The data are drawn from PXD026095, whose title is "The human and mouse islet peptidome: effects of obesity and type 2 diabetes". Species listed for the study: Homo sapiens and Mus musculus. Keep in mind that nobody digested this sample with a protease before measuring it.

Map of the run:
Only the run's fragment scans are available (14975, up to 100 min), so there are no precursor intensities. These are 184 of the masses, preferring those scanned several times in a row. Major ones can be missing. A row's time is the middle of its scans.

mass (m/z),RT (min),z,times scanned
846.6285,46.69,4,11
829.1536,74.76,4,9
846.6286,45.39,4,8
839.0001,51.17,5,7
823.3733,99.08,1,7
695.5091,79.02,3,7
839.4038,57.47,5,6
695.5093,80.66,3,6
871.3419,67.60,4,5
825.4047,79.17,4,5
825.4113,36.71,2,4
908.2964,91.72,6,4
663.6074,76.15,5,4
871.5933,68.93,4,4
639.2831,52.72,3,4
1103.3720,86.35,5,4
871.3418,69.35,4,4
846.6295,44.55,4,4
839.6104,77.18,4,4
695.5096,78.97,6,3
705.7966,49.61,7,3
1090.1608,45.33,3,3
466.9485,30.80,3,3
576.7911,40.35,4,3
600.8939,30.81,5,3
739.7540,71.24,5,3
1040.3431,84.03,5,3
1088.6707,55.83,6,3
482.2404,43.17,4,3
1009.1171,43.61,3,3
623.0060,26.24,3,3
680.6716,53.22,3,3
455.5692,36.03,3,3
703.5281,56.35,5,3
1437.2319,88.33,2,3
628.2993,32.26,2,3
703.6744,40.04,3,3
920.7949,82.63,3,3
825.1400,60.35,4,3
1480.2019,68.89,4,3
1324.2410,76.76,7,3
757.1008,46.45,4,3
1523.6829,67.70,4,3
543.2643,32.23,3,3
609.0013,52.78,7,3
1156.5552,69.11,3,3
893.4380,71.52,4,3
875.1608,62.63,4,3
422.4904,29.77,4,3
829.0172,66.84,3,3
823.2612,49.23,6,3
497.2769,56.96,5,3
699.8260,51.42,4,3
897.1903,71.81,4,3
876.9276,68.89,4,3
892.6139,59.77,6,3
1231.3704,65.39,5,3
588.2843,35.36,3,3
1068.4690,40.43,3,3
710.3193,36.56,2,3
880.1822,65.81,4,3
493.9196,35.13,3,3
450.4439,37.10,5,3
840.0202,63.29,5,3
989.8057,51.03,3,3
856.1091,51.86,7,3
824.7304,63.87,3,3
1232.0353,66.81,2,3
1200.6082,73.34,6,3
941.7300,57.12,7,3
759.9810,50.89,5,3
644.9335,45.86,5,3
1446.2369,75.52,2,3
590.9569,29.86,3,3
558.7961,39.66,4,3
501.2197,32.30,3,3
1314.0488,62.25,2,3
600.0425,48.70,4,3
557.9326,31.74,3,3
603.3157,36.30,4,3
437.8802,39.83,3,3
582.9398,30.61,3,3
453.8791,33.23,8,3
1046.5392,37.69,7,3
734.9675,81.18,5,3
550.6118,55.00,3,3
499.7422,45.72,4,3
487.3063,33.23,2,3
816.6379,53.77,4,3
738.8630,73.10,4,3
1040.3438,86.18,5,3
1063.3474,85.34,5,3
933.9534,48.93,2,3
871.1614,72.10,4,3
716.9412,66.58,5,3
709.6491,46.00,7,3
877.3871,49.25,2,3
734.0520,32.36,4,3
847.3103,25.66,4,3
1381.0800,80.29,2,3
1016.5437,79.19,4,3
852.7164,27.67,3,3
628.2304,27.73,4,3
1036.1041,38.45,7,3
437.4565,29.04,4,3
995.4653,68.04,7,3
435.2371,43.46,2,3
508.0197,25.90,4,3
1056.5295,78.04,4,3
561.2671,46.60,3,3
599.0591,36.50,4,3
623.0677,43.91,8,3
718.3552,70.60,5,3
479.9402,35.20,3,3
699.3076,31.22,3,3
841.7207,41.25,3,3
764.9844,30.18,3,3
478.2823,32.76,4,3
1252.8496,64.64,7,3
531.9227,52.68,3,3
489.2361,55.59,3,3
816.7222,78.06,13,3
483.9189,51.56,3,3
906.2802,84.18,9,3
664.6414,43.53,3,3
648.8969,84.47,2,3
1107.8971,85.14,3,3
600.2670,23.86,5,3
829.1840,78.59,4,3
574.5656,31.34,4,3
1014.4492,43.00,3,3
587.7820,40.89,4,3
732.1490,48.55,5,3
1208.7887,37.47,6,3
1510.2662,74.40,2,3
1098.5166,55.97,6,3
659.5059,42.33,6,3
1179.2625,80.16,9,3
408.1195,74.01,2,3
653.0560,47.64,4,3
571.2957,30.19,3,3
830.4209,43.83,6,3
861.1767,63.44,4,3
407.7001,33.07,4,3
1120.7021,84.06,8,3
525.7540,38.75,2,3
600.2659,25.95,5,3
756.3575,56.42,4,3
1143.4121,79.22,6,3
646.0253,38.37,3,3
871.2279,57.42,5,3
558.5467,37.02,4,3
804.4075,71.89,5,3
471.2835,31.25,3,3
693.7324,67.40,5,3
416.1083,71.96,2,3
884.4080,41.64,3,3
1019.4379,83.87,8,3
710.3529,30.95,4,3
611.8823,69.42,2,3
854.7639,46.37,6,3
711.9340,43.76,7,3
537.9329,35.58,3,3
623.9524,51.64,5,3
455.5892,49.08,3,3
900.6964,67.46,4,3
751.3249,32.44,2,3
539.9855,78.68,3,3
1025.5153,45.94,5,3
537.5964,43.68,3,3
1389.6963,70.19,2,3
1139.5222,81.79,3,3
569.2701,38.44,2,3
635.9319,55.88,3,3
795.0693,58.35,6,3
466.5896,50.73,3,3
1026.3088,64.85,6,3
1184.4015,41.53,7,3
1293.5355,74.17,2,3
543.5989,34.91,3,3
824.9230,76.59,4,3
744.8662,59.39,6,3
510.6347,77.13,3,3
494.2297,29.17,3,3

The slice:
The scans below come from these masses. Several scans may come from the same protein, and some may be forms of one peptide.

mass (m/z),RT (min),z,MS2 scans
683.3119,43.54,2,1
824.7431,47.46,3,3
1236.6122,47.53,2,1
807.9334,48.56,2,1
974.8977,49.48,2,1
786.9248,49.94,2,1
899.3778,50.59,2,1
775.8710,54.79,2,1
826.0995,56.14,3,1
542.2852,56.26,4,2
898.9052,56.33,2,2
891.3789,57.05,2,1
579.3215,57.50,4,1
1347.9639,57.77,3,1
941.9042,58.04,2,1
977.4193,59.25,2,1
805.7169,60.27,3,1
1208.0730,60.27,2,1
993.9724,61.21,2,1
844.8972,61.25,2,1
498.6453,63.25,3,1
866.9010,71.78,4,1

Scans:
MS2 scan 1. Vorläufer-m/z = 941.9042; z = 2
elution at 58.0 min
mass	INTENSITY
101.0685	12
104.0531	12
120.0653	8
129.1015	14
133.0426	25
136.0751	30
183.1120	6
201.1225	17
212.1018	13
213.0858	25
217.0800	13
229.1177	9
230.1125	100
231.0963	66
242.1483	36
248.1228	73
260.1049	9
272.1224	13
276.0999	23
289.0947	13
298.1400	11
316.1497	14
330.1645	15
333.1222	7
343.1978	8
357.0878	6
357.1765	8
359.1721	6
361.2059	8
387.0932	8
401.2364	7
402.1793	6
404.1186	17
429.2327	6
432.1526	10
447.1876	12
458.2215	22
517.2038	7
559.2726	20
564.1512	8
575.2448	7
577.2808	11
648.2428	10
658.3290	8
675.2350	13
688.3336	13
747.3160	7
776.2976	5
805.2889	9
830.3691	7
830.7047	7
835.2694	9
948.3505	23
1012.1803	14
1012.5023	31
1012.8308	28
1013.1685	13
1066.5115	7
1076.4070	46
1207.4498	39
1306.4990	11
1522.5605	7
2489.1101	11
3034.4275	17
Peak annotations: 230.11 [y2-H2O]; 248.12 [y2]; 231.10 [y2-NH3]; 1076.41 [b9]; 1207.45 [b10]; 242.15 [int IQ]; 133.04 [Imm-C(cam)]; 948.35 [b8]; 458.22 [y4-H2O]; 559.27 [y5-H2O]; 201.12 [int VT]; 404.12 [int C[Carbamidomethyl]QD]; 330.16 [int TDI]; 316.15 [int VTD]; 675.24 [b6]; 289.09 [int C[Carbamidomethyl]Q]; 217.08 [int TD]; 272.12 [b3]; 447.19 [int MVTD]; 104.05 [Imm-M]; 298.14 [int VTD-H2O]; 577.28 [y5]; 432.15 [b4]; 229.12 [int DI]; 260.10 [int VC[Carbamidomethyl]]; 835.27 [b7]; 120.07 [y1]; 343.20 [y3-H2O]; 357.18 [int DIQ]; 361.21 [y3]; 564.15 [int C[Carbamidomethyl]QDC[Carbamidomethyl]]; 517.20 [int QDC[Carbamidomethyl]I]; 402.18 [int C[Carbamidomethyl]IQ]; 429.23 [int VTDI]; 183.11 [int VT-H2O]; 359.17 [int QMV]
Candidate sequences: {"GDVC[Carbamidomethyl]QDC[Carbamidomethyl]IQMVTDIQT": "very high, 99%"}

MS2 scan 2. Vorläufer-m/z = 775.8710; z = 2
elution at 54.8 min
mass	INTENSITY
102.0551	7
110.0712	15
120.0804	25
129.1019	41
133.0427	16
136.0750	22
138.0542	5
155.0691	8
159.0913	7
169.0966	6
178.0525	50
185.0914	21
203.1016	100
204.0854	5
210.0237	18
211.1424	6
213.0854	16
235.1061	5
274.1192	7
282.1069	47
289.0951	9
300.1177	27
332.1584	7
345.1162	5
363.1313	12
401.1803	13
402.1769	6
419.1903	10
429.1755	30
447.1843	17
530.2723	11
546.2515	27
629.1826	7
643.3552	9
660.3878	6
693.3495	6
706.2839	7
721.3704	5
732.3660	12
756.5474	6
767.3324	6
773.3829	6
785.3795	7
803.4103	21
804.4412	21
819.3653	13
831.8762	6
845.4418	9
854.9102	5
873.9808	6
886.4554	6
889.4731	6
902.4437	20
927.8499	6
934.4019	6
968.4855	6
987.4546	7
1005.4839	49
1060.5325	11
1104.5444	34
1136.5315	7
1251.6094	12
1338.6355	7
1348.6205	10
Peak annotations: 203.10 [y2]; 1005.48 [y9]; 282.11 [b3-H2O]; 1104.54 [y10]; 429.18 [b4-H2O]; 546.25 [b5]; 300.12 [b3]; 120.08 [Imm-F]; 185.09 [a2]; 447.18 [b4]; 133.04 [Imm-C(cam)]; 213.09 [b2]; 819.37 [b7]; 363.13 [y3]; 732.37 [y7]; 1251.61 [y11]; 1060.53 [b9]; 1348.62 [b12]; 419.19 [a4]; 289.10 [int GAC[Carbamidomethyl]]; 845.44 [y8]; 706.28 [b6]; 987.45 [y9-H2O]; 274.12 [int C[Carbamidomethyl]L]; 332.16 [int PSF]; 1338.64 [y12]; 402.18 [int IGAC[Carbamidomethyl]]; 345.12 [y3-H2O]; 235.11 [int SF]
Candidate sequences: {"DPSFVC[Carbamidomethyl]LKIGAC[Carbamidomethyl]PS": "very high, 99%"}

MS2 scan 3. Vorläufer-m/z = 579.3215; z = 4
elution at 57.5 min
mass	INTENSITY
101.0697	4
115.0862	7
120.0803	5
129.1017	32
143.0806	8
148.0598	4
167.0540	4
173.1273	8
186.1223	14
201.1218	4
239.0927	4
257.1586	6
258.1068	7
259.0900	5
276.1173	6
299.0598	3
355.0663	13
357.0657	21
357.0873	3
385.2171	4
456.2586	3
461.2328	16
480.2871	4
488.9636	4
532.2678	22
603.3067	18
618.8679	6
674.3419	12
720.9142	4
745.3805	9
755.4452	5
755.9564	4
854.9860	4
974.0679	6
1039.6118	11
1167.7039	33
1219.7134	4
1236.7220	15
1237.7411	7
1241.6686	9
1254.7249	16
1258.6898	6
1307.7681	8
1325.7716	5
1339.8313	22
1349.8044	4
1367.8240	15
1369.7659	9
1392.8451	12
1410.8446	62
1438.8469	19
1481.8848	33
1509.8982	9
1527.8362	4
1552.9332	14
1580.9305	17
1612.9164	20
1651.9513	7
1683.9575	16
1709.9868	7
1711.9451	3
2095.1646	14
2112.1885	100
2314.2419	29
Peak annotations: 2112.19 [y19]; 2314.24 [precursor]; 532.27 [y5]; 603.31 [y6]; 461.23 [y4]; 1683.96 [a15]; 2095.16 [y19-NH3]; 674.34 [y7]; 1369.77 [b11]; 745.38 [y8]; 1241.67 [b10]; 258.11 [y2-H2O]; 276.12 [y2]; 257.16 [int AGK]; 259.09 [y2-NH3]; 120.08 [Imm-F]; 148.06 [y1]; 101.07 [Imm-Q]; 385.22 [int AGKQ]; 1711.95 [b15]
Candidate sequences: {"SDPRLRQFLQKSLAAAAGKQE": "very high, 99%"}

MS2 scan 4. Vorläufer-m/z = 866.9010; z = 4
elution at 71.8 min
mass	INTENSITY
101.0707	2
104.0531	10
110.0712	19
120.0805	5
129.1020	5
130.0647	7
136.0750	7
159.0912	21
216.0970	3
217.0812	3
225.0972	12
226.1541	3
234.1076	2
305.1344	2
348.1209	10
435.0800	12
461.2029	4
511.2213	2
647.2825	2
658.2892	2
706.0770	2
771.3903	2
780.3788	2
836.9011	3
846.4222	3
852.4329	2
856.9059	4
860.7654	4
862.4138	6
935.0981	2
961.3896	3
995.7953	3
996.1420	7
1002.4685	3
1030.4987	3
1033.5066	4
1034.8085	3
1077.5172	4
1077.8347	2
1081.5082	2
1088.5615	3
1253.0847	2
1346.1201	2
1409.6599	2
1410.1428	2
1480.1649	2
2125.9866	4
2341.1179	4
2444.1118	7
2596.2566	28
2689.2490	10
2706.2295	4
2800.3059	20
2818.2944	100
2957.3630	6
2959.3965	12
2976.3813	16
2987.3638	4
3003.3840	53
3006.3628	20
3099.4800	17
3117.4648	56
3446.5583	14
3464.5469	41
Peak annotations: none
Candidate sequences: unassigned

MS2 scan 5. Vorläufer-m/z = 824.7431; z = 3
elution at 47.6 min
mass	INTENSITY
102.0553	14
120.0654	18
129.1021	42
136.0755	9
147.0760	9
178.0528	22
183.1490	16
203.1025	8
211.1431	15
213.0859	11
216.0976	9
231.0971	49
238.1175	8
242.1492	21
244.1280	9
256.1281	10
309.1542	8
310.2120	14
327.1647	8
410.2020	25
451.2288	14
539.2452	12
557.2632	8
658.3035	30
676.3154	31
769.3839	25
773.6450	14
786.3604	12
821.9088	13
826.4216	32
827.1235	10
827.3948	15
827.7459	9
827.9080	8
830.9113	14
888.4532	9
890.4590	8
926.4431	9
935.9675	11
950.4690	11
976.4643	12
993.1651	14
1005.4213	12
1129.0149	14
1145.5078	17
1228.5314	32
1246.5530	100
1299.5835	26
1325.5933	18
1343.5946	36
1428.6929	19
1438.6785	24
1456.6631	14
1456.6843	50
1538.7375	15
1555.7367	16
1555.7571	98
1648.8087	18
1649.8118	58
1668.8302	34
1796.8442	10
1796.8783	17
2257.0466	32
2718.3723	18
Peak annotations: 1246.55 [b11]; 1555.76 [b14]; 1456.68 [b13]; 231.10 [y2-H2O]; 1343.59 [b12]; 1668.83 [b15]; 826.42 [b15-NH3++]; 1228.53 [b11-H2O]; 676.32 [y7]; 658.30 [y7-H2O]; 769.38 [b14-H2O++]; 1438.68 [b13-H2O]; 242.15 [b2]; 1428.69 [a13]; 1325.59 [b12-H2O]; 120.07 [y1]; 1145.51 [b10]; 1796.88 [b16]; 183.15 [int PI-CO]; 1538.74 [b14-NH3]; 211.14 [int PI]; 102.06 [y1-H2O]; 310.21 [int PIV]; 786.36 [y8-H2O]; 950.47 [y18++]; 256.13 [int PAS]; 216.10 [int QS]; 238.12 [int PAS-H2O]; 327.16 [int PASA]; 890.46 [b16-NH3++]
Candidate sequences: {"LQSDEREATDTPIVIQPASATET": "high, 90%"}

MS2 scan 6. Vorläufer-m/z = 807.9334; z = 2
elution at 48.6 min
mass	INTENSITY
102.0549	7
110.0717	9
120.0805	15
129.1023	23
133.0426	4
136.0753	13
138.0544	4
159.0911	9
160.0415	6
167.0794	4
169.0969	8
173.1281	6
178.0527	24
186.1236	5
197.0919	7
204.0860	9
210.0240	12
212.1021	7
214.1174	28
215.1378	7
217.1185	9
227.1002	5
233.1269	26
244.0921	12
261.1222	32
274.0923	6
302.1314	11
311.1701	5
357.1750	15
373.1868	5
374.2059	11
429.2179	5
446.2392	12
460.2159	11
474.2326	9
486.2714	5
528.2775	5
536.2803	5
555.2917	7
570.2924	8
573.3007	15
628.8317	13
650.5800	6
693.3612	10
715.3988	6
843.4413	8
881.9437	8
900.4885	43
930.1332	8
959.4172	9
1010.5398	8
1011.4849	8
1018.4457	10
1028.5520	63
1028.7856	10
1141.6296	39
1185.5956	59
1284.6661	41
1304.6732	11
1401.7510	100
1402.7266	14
Peak annotations: 1401.75 [y12]; 1028.55 [y9]; 900.49 [y8]; 1284.67 [b11]; 1141.63 [y10]; 261.12 [int PY]; 214.12 [b2]; 233.13 [int PY-CO]; 136.08 [Imm-Y]; 446.24 [a4]; 374.21 [int PYL]; 474.23 [b4]; 1010.54 [y9-H2O]; 570.29 [b5-NH3]; 212.10 [int NP]; 197.09 [b2-NH3]; 715.40 [y6]; 311.17 [b3]; 186.12 [a2]
Candidate sequences: {"VNPYLQGQRLDNVV": "very high, 99%"}

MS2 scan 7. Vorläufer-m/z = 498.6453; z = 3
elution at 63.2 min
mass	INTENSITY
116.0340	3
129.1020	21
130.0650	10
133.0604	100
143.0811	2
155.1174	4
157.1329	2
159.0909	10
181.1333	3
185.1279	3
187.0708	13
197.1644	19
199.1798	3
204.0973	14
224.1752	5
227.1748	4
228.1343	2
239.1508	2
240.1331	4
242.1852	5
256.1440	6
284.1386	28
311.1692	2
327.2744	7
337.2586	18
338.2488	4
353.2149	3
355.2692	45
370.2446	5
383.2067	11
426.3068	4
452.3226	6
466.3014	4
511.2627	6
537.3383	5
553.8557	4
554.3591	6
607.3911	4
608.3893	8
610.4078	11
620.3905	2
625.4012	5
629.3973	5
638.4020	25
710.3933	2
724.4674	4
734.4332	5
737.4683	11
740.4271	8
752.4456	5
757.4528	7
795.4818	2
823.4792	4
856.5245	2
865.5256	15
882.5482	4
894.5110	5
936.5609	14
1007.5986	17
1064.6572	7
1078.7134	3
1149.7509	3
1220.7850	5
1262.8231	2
Peak annotations: 133.06 [y1]; 355.27 [b3]; 284.14 [int PW]; 638.40 [b5]; 337.26 [b3-H2O]; 865.53 [b7]; 204.10 [y2]; 187.07 [y2-NH3]; 737.47 [b6]; 383.21 [int PWV]; 610.41 [a5]; 159.09 [Imm-W]; 740.43 [y7-NH3]; 327.27 [a3]; 757.45 [y7]; 511.26 [int PWVQ]; 452.32 [b4]; 256.14 [int PW-CO]; 752.45 [int PWVQKI]; 629.40 [y6]; 242.19 [b2]; 224.18 [b2-H2O]; 370.24 [int QKI]; 426.31 [int KILA]; 553.86 [b9++]; 227.17 [int LI]; 185.13 [int LA]; 199.18 [int LI-CO]; 116.03 [y1-NH3]; 228.13 [int VQ]; 620.39 [b5-H2O]; 143.08 [int AA]; 157.13 [int LA-CO]; 856.52 [y8]
Candidate sequences: {"KLIPWVQKILAAN": "very high, 99%"}

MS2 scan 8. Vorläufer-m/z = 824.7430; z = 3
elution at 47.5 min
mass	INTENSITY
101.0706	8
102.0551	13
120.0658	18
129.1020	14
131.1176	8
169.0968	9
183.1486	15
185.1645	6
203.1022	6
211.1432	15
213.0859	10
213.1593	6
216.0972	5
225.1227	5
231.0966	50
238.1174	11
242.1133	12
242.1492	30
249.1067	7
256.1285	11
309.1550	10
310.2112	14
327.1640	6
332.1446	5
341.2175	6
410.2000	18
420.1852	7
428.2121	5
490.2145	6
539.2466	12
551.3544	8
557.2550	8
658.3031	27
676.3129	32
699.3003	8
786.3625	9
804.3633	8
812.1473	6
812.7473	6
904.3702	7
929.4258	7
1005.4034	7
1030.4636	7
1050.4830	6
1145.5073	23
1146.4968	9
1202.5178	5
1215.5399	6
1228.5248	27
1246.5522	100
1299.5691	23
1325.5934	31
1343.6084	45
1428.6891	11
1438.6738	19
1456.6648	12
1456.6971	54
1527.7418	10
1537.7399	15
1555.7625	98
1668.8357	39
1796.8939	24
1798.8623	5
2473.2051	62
Same precursor as scan 5 and at about the same time. Recurring here: that scan's b11, b12, b13, b14, b15, b16, y1 and y7.
Peak annotations: 1246.55 [b11]; 1555.76 [b14]; 1456.70 [b13]; 231.10 [y2-H2O]; 1343.61 [b12]; 1668.84 [b15]; 676.31 [y7]; 1325.59 [b12-H2O]; 242.15 [b2]; 658.30 [y7-H2O]; 1228.52 [b11-H2O]; 1796.89 [b16]; 1145.51 [b10]; 1438.67 [b13-H2O]; 120.07 [y1]; 211.14 [int PI]; 183.15 [int PI-CO]; 1537.74 [b14-H2O]; 310.21 [int PIV]; 102.06 [y1-H2O]; 238.12 [int PAS-H2O]; 256.13 [int PAS]; 1428.69 [a13]; 169.10 [int PA]; 786.36 [y8-H2O]; 551.35 [int PIVIQ]; 557.26 [int PASATE]; 101.07 [Imm-Q]; 804.36 [y8]; 929.43 [b8]; 249.11 [y2]; 1030.46 [b9]; 341.22 [int VIQ]; 490.21 [y5-H2O]; 327.16 [int PASA]; 213.16 [int IV]; 185.16 [int IV-CO]; 225.12 [b2-NH3]; 428.21 [int PASAT]; 216.10 [int QS]; 332.14 [y3-H2O]
Candidate sequences: {"LQSDEREATDTPIVIQPASATET": "very high, 99%"}

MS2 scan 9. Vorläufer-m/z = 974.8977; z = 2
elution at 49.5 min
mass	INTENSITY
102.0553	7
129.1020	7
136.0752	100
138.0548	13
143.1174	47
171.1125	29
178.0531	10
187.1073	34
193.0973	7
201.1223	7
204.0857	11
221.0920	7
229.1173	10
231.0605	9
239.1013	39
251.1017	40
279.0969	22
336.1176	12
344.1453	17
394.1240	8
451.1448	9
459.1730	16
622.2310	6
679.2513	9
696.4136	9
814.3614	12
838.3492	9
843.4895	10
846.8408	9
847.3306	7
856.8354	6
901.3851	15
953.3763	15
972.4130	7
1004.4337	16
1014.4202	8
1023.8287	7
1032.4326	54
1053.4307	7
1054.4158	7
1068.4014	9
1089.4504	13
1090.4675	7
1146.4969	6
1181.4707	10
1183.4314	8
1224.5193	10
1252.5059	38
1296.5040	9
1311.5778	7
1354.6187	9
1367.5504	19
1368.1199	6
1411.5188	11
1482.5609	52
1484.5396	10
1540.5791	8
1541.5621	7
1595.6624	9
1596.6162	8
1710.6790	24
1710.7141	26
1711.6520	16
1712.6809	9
Peak annotations: 136.08 [Imm-Y]; 1032.43 [b9]; 1482.56 [b13]; 143.12 [a2]; 251.10 [int YD-CO]; 239.10 [y2]; 1252.51 [b11]; 171.11 [b2]; 1710.68 [b15]; 279.10 [int YD]; 1367.55 [b12]; 344.15 [int DDL]; 1004.43 [a9]; 901.39 [b8]; 1089.45 [b10]; 814.36 [b7]; 336.12 [y3-H2O]; 229.12 [int DL]; 1224.52 [a11]; 846.84 [b15-H2O++]; 679.25 [y6-H2O]; 1595.66 [b14]; 231.06 [int DD]; 451.14 [int GYDD]; 394.12 [int YDD]; 1014.42 [b9-H2O]; 221.09 [y2-H2O]; 201.12 [int DL-CO]; 102.06 [Imm-E]; 847.33 [b15-NH3++]
Candidate sequences: {"GLEDDQRSMGYDDLDYG": "very high, 99%"}

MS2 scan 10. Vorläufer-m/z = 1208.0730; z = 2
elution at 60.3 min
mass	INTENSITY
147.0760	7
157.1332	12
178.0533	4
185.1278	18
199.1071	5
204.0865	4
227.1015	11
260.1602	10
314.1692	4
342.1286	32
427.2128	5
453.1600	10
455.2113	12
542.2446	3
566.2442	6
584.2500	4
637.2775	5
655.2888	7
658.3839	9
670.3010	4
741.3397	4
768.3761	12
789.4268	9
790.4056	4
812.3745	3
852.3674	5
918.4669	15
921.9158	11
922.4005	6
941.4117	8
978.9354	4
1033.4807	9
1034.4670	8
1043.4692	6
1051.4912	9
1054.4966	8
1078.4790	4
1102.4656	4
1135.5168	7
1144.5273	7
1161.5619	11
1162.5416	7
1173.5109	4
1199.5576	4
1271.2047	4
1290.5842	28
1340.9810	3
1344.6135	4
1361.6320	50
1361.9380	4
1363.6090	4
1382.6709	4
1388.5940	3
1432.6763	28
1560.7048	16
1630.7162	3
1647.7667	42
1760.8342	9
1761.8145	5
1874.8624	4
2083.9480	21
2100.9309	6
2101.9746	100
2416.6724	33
Peak annotations: 2101.97 [y18]; 1361.63 [y11]; 1647.77 [y14]; 342.13 [int PED]; 1290.58 [y10]; 1432.68 [y12]; 2083.95 [y18-H2O]; 185.13 [b2]; 1560.70 [y13]; 918.47 [y7]; 157.13 [a2]; 768.38 [b7]; 455.21 [int PEDL]; 1161.56 [y9]; 227.10 [int EP]; 260.16 [y2]; 789.43 [y6]; 1033.48 [y8]; 1051.49 [y18++]; 658.38 [y5]; 1760.83 [y15]; 1054.50 [b10]; 655.29 [b6]; 147.08 [y1]; 1144.53 [y9-NH3]; 637.28 [b6-H2O]; 199.11 [int EP-CO]; 670.30 [int PEDLSQ]; 314.17 [b3]; 1344.61 [y11-NH3]; 1382.67 [b13]; 1199.56 [precursor-NH3++]; 1078.48 [b19++]; 542.24 [int PEDLS]; 1630.72 [y14-NH3]
Candidate sequences: {"ALEPEDLSQAAEQDEMRLELQ": "very high, 99%"}

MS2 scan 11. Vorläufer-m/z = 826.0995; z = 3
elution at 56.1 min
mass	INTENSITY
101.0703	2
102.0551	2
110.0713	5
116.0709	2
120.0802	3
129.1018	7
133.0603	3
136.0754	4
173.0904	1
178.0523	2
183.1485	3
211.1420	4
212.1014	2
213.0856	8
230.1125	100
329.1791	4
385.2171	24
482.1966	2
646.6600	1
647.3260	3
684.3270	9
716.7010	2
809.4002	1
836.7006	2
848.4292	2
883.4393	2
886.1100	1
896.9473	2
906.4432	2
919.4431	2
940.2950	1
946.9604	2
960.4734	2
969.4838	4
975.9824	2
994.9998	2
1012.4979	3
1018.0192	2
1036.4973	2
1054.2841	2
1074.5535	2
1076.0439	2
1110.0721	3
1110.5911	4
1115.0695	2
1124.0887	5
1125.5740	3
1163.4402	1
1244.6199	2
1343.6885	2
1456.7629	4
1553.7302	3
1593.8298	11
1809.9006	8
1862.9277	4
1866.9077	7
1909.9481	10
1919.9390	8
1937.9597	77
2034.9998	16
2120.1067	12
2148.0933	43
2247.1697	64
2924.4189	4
Peak annotations: 230.11 [y2]; 1937.96 [b18]; 2247.17 [b21]; 2148.09 [b20]; 385.22 [b3]; 2035.00 [b19]; 2120.11 [a20]; 1593.83 [b14]; 684.33 [b6]; 213.09 [y2-NH3]; 1919.94 [b18-H2O]; 1809.90 [b16]; 1866.91 [b17]; 1124.09 [b21++]; 110.07 [Imm-H]; 1456.76 [b13]; 329.18 [y3]; 969.48 [b18++]; 211.14 [int PI]; 120.08 [Imm-F]; 133.06 [y1]; 183.15 [int PI-CO]; 1115.07 [b21-H2O++]; 960.47 [b18-H2O++]; 896.95 [b16-NH3++]; 1018.02 [b19++]; 212.10 [y2-H2O]; 1244.62 [b11]; 1074.55 [b20++]; 883.44 [y9]; 1343.69 [b12]
Candidate sequences: {"RLDPSDAKFVDVIHTDGAPIVPN": "very high, 99%"}

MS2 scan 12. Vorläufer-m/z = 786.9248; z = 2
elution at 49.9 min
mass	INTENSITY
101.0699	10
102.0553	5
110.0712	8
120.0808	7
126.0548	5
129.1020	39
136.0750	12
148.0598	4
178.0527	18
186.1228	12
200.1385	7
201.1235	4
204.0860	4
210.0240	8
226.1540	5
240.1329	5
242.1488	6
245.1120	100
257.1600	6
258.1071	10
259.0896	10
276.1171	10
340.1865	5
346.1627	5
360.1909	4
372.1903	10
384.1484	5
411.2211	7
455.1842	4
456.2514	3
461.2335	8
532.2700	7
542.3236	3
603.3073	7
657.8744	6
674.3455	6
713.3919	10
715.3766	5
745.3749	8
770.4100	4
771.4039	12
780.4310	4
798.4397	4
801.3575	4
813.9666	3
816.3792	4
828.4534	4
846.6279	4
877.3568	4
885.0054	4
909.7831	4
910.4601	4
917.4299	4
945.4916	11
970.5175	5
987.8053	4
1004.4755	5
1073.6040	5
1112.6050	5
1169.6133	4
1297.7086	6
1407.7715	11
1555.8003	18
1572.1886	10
Compared with scan 3, this peptide measures about 741.42 Da lighter. Recurring here: scan 3's y1, y2, y4, y5, y6, y7 and y8. Moved by the same mass: scan 3's b15 to 970.52 (b9 here).
Peak annotations: 1407.77 [b14-H2O]; 945.49 [y10]; 101.07 [Imm-Q]; 258.11 [y2-H2O]; 276.12 [y2]; 259.09 [y2-NH3]; 372.19 [b3]; 713.39 [b14++]; 461.23 [y4]; 745.37 [y8]; 603.31 [y6]; 532.27 [y5]; 120.08 [Imm-F]; 674.35 [y7]; 1297.71 [b13]; 657.87 [y13++]; 257.16 [int AGK]; 715.38 [b6]; 1073.60 [y11]; 970.52 [b9]; 102.06 [Imm-E]; 1112.61 [b11]; 828.45 [b7]; 148.06 [y1]; 1169.61 [b12]
Candidate sequences: {"[Gln->pyro-Glu]-QFLQKSLAAAAGKQE": "very high, 99%"}

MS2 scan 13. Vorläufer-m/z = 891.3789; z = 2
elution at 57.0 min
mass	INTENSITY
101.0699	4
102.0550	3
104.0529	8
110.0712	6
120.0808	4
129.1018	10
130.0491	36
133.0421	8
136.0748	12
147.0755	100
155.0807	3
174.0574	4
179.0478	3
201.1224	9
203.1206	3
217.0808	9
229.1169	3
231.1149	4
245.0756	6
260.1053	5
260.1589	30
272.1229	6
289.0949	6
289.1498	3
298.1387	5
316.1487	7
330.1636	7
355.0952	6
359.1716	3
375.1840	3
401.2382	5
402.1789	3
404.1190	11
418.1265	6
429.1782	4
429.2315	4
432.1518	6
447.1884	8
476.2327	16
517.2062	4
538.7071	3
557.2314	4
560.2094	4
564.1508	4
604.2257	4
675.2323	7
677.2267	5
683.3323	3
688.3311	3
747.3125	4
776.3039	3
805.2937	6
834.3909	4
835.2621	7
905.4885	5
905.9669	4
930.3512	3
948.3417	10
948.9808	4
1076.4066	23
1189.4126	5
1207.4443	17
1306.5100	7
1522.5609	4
Against scan 1, the neutral mass is about 101.05 Da lighter. The peaks in common include scan 1's b3, b4, b6, b7, b8, b9 and b10. Moved by the same mass: scan 1's y2 to 147.08 (y1 here), y3 to 260.16 (y2 here), y5 to 476.23 (y4 here).
Peak annotations: 147.08 [y1]; 130.05 [y1-NH3]; 260.16 [y2]; 1076.41 [b9]; 1207.44 [b10]; 476.23 [y4]; 404.12 [int C[Carbamidomethyl]QD]; 948.34 [b8]; 217.08 [int TD]; 201.12 [int VT]; 133.04 [Imm-C(cam)]; 104.05 [Imm-M]; 447.19 [int MVTD]; 835.26 [b7]; 330.16 [int TDI]; 1306.51 [b11]; 675.23 [b6]; 316.15 [int VTD]; 289.09 [int C[Carbamidomethyl]Q]; 272.12 [b3]; 432.15 [b4]; 298.14 [int VTD-H2O]; 260.11 [int VC[Carbamidomethyl]]; 564.15 [int C[Carbamidomethyl]QDC[Carbamidomethyl]]; 101.07 [Imm-Q]; 560.21 [b5]; 429.23 [int VTDI]; 834.39 [y7]; 517.21 [int QDC[Carbamidomethyl]I]; 231.11 [int MV]; 359.17 [int QMV]; 688.33 [y6-H2O]; 402.18 [int C[Carbamidomethyl]IQ]; 229.12 [int DI]; 203.12 [int MV-CO]; 375.18 [y3]
Candidate sequences: {"GDVC[Carbamidomethyl]QDC[Carbamidomethyl]IQMVTDIQ": "very high, 99%"}

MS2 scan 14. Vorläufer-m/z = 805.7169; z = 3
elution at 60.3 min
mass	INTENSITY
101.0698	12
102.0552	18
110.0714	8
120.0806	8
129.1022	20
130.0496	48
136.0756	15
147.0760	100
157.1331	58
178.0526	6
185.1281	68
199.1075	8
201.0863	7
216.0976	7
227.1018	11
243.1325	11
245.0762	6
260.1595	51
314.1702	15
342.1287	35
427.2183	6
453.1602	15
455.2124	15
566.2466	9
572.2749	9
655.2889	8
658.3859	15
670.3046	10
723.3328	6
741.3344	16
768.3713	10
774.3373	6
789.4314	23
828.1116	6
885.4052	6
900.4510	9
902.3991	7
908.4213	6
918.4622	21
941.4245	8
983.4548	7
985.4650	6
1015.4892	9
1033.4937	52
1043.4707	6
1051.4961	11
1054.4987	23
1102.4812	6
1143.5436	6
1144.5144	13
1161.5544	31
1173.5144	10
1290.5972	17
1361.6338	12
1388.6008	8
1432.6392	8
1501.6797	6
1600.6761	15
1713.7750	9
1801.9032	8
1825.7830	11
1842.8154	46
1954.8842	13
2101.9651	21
Same neutral mass as scan 10, in a different charge state and at about the same time. Shared peaks include that scan's y5, y6, y7, y8, y9, y10, y11 and y18.
Peak annotations: 147.08 [y1]; 185.13 [b2]; 157.13 [a2]; 1033.49 [y8]; 260.16 [y2]; 130.05 [y1-NH3]; 342.13 [int PED]; 1161.55 [y9]; 789.43 [y6]; 1054.50 [b10]; 2101.97 [y18]; 918.46 [y7]; 102.06 [Imm-E]; 1290.60 [y10]; 455.21 [int PEDL]; 314.17 [b3]; 658.39 [y5]; 101.07 [Imm-Q]; 1361.63 [y11]; 243.13 [y2-NH3]; 227.10 [int EP]; 670.30 [int PEDLSQ]; 768.37 [b7]; 572.27 [y9-H2O++]; 900.45 [y7-H2O]; 1015.49 [y8-H2O]; 199.11 [int EP-CO]; 655.29 [b6]; 201.09 [int AE]; 216.10 [int SQ]; 245.08 [int ED]; 1143.54 [y9-H2O]
Candidate sequences: {"ALEPEDLSQAAEQDEMRLELQ": "very high, 99%"}

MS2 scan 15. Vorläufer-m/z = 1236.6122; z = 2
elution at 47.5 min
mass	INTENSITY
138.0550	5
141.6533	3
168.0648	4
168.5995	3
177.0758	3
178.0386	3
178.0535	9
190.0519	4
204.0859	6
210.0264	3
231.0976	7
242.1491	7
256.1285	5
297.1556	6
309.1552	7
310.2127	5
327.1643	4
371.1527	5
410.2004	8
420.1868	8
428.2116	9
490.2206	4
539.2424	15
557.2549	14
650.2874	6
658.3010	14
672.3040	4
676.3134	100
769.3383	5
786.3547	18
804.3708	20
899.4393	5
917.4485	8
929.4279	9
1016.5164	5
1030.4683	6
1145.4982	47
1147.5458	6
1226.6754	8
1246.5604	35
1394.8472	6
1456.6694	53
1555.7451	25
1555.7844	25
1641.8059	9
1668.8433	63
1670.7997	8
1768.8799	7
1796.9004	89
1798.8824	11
Same neutral mass as scan 5, in a different charge state and at about the same time. The peaks in common include scan 5's b2, b10, b11, b13, b14, b15, b16 and y7.
Peak annotations: 676.31 [y7]; 1796.90 [b16]; 1668.84 [b15]; 1456.67 [b13]; 1145.50 [b10]; 1246.56 [b11]; 1555.75 [b14]; 804.37 [y8]; 786.35 [y8-H2O]; 658.30 [y7-H2O]; 557.25 [int PASATE]; 428.21 [int PASAT]; 929.43 [b8]; 917.45 [y9]; 1226.68 [y12]; 231.10 [y2-H2O]; 242.15 [b2]; 297.16 [int QPA]; 1030.47 [b9]; 1016.52 [y10]; 256.13 [int PAS]; 899.44 [y9-H2O]; 310.21 [int PIV]; 672.30 [b12++]; 490.22 [y5-H2O]; 327.16 [int PASA]
Candidate sequences: {"LQSDEREATDTPIVIQPASATET": "high, 90%"}

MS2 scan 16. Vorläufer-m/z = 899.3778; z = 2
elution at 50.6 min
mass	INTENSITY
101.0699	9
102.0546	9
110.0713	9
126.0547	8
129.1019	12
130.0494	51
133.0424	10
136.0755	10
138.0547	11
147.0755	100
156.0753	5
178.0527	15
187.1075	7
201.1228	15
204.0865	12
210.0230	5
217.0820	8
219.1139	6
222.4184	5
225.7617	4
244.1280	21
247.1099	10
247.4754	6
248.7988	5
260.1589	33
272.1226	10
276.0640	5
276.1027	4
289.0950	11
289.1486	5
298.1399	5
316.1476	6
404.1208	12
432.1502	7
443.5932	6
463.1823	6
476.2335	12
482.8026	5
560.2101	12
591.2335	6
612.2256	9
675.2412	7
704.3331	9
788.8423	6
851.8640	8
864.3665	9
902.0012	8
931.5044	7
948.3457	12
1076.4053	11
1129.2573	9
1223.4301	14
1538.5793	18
Against scan 13, this peptide measures about 16.00 Da heavier. Shared peaks include that scan's b4, b5, b6, b8, b9, y1, y2 and y4. Moved by the same mass: that scan's b10 to 1223.43.
Peak annotations: 147.08 [y1]; 130.05 [y1-NH3]; 260.16 [y2]; 244.13 [a3]; 1538.58 [b13]; 201.12 [int VT]; 1223.43 [b10]; 948.35 [b8]; 560.21 [b5]; 404.12 [int C[Carbamidomethyl]QD]; 476.23 [y4]; 1076.41 [b9]; 289.10 [int C[Carbamidomethyl]Q]; 272.12 [b3]; 133.04 [Imm-C(cam)]; 247.11 [int M[Oxidation]V]; 101.07 [Imm-Q]; 217.08 [int TD]; 675.24 [b6]; 432.15 [b4]; 219.11 [int M[Oxidation]V-CO]; 463.18 [int M[Oxidation]VTD]; 316.15 [int VTD]; 298.14 [int VTD-H2O]; 276.06 [int DC[Carbamidomethyl]]
Candidate sequences: {"GDVC[Carbamidomethyl]QDC[Carbamidomethyl]IQM[Oxidation]VTDIQ": "very high, 99%"}

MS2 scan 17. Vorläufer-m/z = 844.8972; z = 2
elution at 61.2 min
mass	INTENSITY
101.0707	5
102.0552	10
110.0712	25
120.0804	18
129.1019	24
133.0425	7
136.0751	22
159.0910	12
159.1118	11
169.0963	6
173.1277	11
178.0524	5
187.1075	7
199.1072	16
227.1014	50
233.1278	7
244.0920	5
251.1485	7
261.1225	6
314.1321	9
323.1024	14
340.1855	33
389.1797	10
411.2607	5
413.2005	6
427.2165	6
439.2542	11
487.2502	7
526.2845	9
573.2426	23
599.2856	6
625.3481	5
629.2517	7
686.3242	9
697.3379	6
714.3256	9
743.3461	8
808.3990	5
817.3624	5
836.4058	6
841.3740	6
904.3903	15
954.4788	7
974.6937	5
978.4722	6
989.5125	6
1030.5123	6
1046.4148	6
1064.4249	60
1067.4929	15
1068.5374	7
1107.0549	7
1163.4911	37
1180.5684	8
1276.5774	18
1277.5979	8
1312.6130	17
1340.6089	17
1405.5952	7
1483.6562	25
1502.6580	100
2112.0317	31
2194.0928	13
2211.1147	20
Peak annotations: 1502.66 [y13]; 1064.42 [y9]; 1163.49 [y10]; 340.19 [int PEL]; 110.07 [Imm-H]; 573.24 [y5]; 1276.58 [y11]; 904.39 [y8]; 323.10 [y3]; 159.11 [a2]; 439.25 [int PELV]; 102.06 [Imm-E]; 526.28 [b5]; 686.32 [y6]; 314.13 [int SPE]; 133.04 [Imm-C(cam)]; 187.11 [b2]; 427.22 [int SPEL]; 169.10 [b2-H2O]; 599.29 [int PELVC[Carbamidomethyl]]; 413.20 [b4]; 1046.41 [y9-H2O]; 817.36 [y7]; 625.35 [b6]
Candidate sequences: {"VSPELVC[Carbamidomethyl]SMLHLC[Carbamidomethyl]SG": "very high, 99%"}

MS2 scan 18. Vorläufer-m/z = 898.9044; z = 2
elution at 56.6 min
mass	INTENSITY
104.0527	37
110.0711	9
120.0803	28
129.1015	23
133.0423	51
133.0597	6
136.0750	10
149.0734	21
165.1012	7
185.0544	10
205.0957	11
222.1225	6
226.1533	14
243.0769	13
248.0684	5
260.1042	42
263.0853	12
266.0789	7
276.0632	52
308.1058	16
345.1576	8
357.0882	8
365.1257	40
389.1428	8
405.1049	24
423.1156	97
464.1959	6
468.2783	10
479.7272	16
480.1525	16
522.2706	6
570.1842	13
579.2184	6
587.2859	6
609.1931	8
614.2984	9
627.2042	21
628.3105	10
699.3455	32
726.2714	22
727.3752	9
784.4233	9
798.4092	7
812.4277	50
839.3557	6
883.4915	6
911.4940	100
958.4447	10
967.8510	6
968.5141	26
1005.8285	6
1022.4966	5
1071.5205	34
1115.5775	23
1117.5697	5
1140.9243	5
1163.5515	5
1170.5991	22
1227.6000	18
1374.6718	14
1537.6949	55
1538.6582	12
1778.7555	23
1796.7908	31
Peak annotations: 423.12 [y3]; 1537.69 [y13]; 276.06 [int C[Carbamidomethyl]D]; 133.04 [Imm-C(cam)]; 260.10 [b2]; 365.13 [int GFC[Carbamidomethyl]]; 104.05 [Imm-M]; 1071.52 [b9]; 699.35 [int PKEIC[Carbamidomethyl]A]; 1796.79 [precursor]; 120.08 [Imm-F]; 405.10 [y3-H2O]; 726.27 [y6]; 1170.60 [b10]; 627.20 [y5]; 1227.60 [b11]; 480.15 [int GFC[Carbamidomethyl]D]; 308.11 [int FC[Carbamidomethyl]]; 479.73 [b8++]; 226.15 [int PK]; 1374.67 [b12]; 243.08 [b2-NH3]; 570.18 [y4]; 263.09 [y2]; 205.10 [int GF]; 628.31 [int PKEIC[Carbamidomethyl]]; 468.28 [int PKEI]; 958.44 [b8]; 727.38 [b6]; 614.30 [b5]; 609.19 [y5-H2O]; 345.16 [int IC[Carbamidomethyl]A]; 839.36 [y7]; 464.20 [int VGFC[Carbamidomethyl]]; 248.07 [int C[Carbamidomethyl]D-CO]
Candidate sequences: {"MQPKEIC[Carbamidomethyl]ALVGFC[Carbamidomethyl]DE": "very high, 99%"}

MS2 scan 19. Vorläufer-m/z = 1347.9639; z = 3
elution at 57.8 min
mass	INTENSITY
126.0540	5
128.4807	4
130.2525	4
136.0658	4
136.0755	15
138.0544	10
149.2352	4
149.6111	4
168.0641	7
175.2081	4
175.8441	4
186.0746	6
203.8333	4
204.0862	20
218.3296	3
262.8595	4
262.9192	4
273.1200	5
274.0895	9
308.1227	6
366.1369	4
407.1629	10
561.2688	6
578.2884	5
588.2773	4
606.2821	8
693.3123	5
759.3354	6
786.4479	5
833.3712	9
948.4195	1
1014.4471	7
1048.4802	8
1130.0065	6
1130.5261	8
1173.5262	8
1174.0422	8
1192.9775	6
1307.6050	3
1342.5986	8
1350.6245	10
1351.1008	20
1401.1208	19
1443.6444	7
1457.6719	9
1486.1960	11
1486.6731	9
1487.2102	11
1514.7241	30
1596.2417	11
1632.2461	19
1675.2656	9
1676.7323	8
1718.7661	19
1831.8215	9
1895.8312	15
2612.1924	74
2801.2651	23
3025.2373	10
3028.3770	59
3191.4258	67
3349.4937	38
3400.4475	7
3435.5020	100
Peak annotations: none
Candidate sequences: unknown

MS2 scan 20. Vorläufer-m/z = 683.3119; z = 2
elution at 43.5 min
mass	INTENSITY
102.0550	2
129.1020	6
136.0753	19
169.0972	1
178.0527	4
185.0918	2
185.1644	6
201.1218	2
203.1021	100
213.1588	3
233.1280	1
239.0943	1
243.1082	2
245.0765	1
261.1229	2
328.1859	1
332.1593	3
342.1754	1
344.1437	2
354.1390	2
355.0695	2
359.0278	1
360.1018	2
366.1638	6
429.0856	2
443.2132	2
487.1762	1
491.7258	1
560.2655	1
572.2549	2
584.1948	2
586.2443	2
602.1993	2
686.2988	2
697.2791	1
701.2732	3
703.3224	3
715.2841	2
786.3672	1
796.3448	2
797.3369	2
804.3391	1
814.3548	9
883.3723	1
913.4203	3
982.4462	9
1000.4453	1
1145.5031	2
Peak annotations: 203.10 [y2]; 136.08 [Imm-Y]; 814.35 [b8]; 982.45 [b10-H2O]; 366.16 [y3]; 185.16 [a2]; 913.42 [b9]; 213.16 [b2]; 572.25 [b5]; 185.09 [y2-H2O]; 243.11 [int GGQ]; 261.12 [int YP]; 1145.50 [b11-H2O]; 360.10 [int DDE]; 443.21 [b4]; 344.14 [int LDD]; 796.34 [b8-H2O]; 102.06 [Imm-E]; 686.30 [b7]; 797.34 [b8-NH3]; 1000.45 [b10]; 233.13 [int YP-CO]; 328.19 [b3]; 342.18 [int GGQV]; 245.08 [int DE]
Candidate sequences: {"VLDDEGGQVSYPS": "very high, 99%"}

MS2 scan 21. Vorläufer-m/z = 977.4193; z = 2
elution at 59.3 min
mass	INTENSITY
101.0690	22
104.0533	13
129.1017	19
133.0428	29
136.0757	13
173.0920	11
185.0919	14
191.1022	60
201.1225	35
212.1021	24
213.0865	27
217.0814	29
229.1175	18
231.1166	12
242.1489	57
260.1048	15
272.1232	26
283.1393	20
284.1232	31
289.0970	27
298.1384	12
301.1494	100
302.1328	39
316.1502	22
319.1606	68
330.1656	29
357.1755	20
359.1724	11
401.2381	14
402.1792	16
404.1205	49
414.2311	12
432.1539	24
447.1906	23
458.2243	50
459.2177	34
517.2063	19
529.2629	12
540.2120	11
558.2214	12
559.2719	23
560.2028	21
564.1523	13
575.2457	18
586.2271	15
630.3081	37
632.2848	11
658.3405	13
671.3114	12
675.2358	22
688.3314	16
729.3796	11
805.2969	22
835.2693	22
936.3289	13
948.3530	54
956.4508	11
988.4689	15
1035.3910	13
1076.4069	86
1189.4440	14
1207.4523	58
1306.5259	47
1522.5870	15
Relative to scan 1, the neutral mass is about 71.03 Da heavier. The peaks in common include that scan's b3, b4, b6, b7, b8, b9 and b10. Shifted by that mass: that scan's y1 to 191.10 (y2 here), y2 to 319.16 (y3 here).
Peak annotations: 301.15 [y3-H2O]; 1076.41 [b9]; 319.16 [y3]; 191.10 [y2]; 1207.45 [b10]; 242.15 [int IQ]; 948.35 [b8]; 458.22 [int TDIQ]; 404.12 [int C[Carbamidomethyl]QD]; 1306.53 [b11]; 302.13 [y3-NH3]; 630.31 [y6-H2O]; 201.12 [int VT]; 330.17 [int TDI]; 217.08 [int TD]; 133.04 [Imm-C(cam)]; 289.10 [int C[Carbamidomethyl]Q]; 272.12 [b3]; 432.15 [b4]; 447.19 [int MVTD]; 675.24 [b6]; 835.27 [b7]; 316.15 [int VTD]; 357.18 [int DIQ]; 517.21 [int QDC[Carbamidomethyl]I]; 229.12 [int DI]; 402.18 [int C[Carbamidomethyl]IQ]; 260.10 [int VC[Carbamidomethyl]]; 1522.59 [b13]; 988.47 [y9-H2O]; 1189.44 [b10-H2O]; 104.05 [Imm-M]; 564.15 [int C[Carbamidomethyl]QDC[Carbamidomethyl]]; 414.23 [y4-H2O]; 231.12 [int MV]; 529.26 [y5-H2O]; 298.14 [int VTD-H2O]; 173.09 [y2-H2O]; 359.17 [int QMV]; 729.38 [y7-H2O]
Candidate sequences: {"GDVC[Carbamidomethyl]QDC[Carbamidomethyl]IQMVTDIQTA": "very high, 99%"}

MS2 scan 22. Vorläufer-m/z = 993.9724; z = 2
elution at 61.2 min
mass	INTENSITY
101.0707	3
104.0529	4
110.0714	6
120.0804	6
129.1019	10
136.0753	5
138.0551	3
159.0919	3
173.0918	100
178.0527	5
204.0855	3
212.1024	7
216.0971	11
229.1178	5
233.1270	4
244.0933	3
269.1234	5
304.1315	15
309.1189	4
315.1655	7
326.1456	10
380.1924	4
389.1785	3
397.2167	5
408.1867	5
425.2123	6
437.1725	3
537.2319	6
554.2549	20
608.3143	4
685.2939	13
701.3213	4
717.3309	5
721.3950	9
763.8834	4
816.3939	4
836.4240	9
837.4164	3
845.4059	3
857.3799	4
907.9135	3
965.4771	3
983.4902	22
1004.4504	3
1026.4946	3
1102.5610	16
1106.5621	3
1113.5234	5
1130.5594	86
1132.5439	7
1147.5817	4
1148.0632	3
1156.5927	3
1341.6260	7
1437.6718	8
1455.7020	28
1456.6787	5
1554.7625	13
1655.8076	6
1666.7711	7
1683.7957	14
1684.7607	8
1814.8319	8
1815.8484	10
Peak annotations: 173.09 [y2]; 1130.56 [b10]; 1455.70 [b14]; 983.49 [b9]; 554.25 [int PNGGVE]; 1102.56 [a10]; 304.13 [y3]; 1683.80 [b16]; 1554.76 [b15]; 216.10 [b2]; 1815.85 [b17 isotope]; 326.15 [int PNGG]; 721.40 [b7]; 836.42 [b8]; 1814.83 [b17]; 1437.67 [b14-H2O]; 315.17 [b3]; 1666.77 [b16-NH3]; 212.10 [int PN]; 110.07 [Imm-H]; 425.21 [int PNGGV]; 1655.81 [a16]; 120.08 [Imm-F]; 229.12 [int LD]; 1113.52 [b10-NH3]; 269.12 [int PNG]; 104.05 [Imm-M]; 608.31 [b6]; 857.38 [y9]; 1004.45 [y10]; 965.48 [b9-H2O]; 101.07 [Imm-Q]
Candidate sequences: {"SQVVGHLDFFPNGGVEMPG": "very high, 99%"}

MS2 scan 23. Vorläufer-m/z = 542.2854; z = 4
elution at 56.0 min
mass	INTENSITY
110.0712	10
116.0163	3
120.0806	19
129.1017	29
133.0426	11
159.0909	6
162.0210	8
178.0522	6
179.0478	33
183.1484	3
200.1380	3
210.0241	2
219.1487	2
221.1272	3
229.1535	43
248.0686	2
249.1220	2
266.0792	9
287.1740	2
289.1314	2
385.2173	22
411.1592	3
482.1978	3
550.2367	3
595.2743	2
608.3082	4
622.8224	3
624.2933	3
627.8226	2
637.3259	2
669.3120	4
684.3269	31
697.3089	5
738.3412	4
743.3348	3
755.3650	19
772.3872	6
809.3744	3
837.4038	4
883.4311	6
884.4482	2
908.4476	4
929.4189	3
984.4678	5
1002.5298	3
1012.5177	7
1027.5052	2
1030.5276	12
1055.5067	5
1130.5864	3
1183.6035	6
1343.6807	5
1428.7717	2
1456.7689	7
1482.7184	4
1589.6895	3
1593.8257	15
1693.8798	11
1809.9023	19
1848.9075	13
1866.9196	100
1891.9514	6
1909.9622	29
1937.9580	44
Compared with scan 11, this peptide measures about 310.16 Da lighter. Shared peaks include scan 11's b3, b6, b12, b13, b14, b16, b17 and b18.
Peak annotations: 1866.92 [b17]; 1937.96 [b18]; 229.15 [y2]; 684.33 [b6]; 1909.96 [a18]; 385.22 [b3]; 1809.90 [b16]; 120.08 [Imm-F]; 755.37 [b7]; 1593.83 [b14]; 1848.91 [b17-H2O]; 1030.53 [b9]; 110.07 [Imm-H]; 1456.77 [b13]; 1012.52 [b9-H2O]; 1343.68 [b12]; 738.34 [b7-NH3]; 1002.53 [a9]; 200.14 [int AK]; 411.16 [int HTDG]; 1428.77 [a13]
Candidate sequences: {"RLDPSDAKFVDVIHTDGAPI": "very high, 99%"}

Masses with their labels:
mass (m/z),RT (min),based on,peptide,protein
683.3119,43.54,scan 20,VLDDEGGQVSYPS,CTNND1
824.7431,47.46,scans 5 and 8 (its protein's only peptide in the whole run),LQSDEREATDTPIVIQPASATET,DNAJC5 (rests on one peptide)
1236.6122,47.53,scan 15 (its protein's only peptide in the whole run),LQSDEREATDTPIVIQPASATET,DNAJC5 (rests on one peptide)
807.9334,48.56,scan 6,VNPYLQGQRLDNVV,SCG5
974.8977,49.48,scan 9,GLEDDQRSMGYDDLDYG,CTNND1
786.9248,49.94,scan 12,[Gln->pyro-Glu]-QFLQKSLAAAAGKQE,SST
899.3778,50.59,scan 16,GDVC[Carbamidomethyl]QDC[Carbamidomethyl]IQM[Oxidation]VTDIQ,PSAP
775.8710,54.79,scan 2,DPSFVC[Carbamidomethyl]LKIGAC[Carbamidomethyl]PS,PSAP
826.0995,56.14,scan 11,RLDPSDAKFVDVIHTDGAPIVPN,PNLIP
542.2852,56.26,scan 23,RLDPSDAKFVDVIHTDGAPI,PNLIP
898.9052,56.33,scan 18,MQPKEIC[Carbamidomethyl]ALVGFC[Carbamidomethyl]DE,PSAP
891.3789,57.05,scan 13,GDVC[Carbamidomethyl]QDC[Carbamidomethyl]IQMVTDIQ,PSAP
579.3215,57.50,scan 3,SDPRLRQFLQKSLAAAAGKQE,SST
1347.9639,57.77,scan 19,unknown,-
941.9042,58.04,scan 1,GDVC[Carbamidomethyl]QDC[Carbamidomethyl]IQMVTDIQT,PSAP
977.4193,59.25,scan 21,GDVC[Carbamidomethyl]QDC[Carbamidomethyl]IQMVTDIQTA,PSAP
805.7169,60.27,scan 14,ALEPEDLSQAAEQDEMRLELQ,SST
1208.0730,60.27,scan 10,ALEPEDLSQAAEQDEMRLELQ,SST
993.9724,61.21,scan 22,SQVVGHLDFFPNGGVEMPG,PNLIP
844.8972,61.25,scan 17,VSPELVC[Carbamidomethyl]SMLHLC[Carbamidomethyl]SG,PSAP
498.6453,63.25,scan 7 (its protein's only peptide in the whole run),KLIPWVQKILAAN,CTRB1 (or a close relative) (rests on one peptide)
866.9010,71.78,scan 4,unknown,-

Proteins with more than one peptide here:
- Scans 1, 2, 13, 16, 17, 18 and 21: 6 peptides of Prosaposin (PSAP, P07602, Homo sapiens). These scans cover residues 195-211, 259-273, 376-390 and 471-484 of its 524 residues.
- Scans 3, 10, 12 and 14: 3 peptides of Somatostatin (SST, P61278, Homo sapiens). These scans cover residues 27-47 and 67-87 of its 116 residues.
- Scans 9 and 20: 2 peptides of Catenin delta-1 (CTNND1, O60716, Homo sapiens). These scans cover residues 281-297 and 952-964 of its 968 residues.
- Scans 11, 22 and 23: 3 peptides of Pancreatic triacylglycerol lipase (PNLIP, P16233, Homo sapiens). These scans cover residues 207-229 and 235-253 of its 465 residues.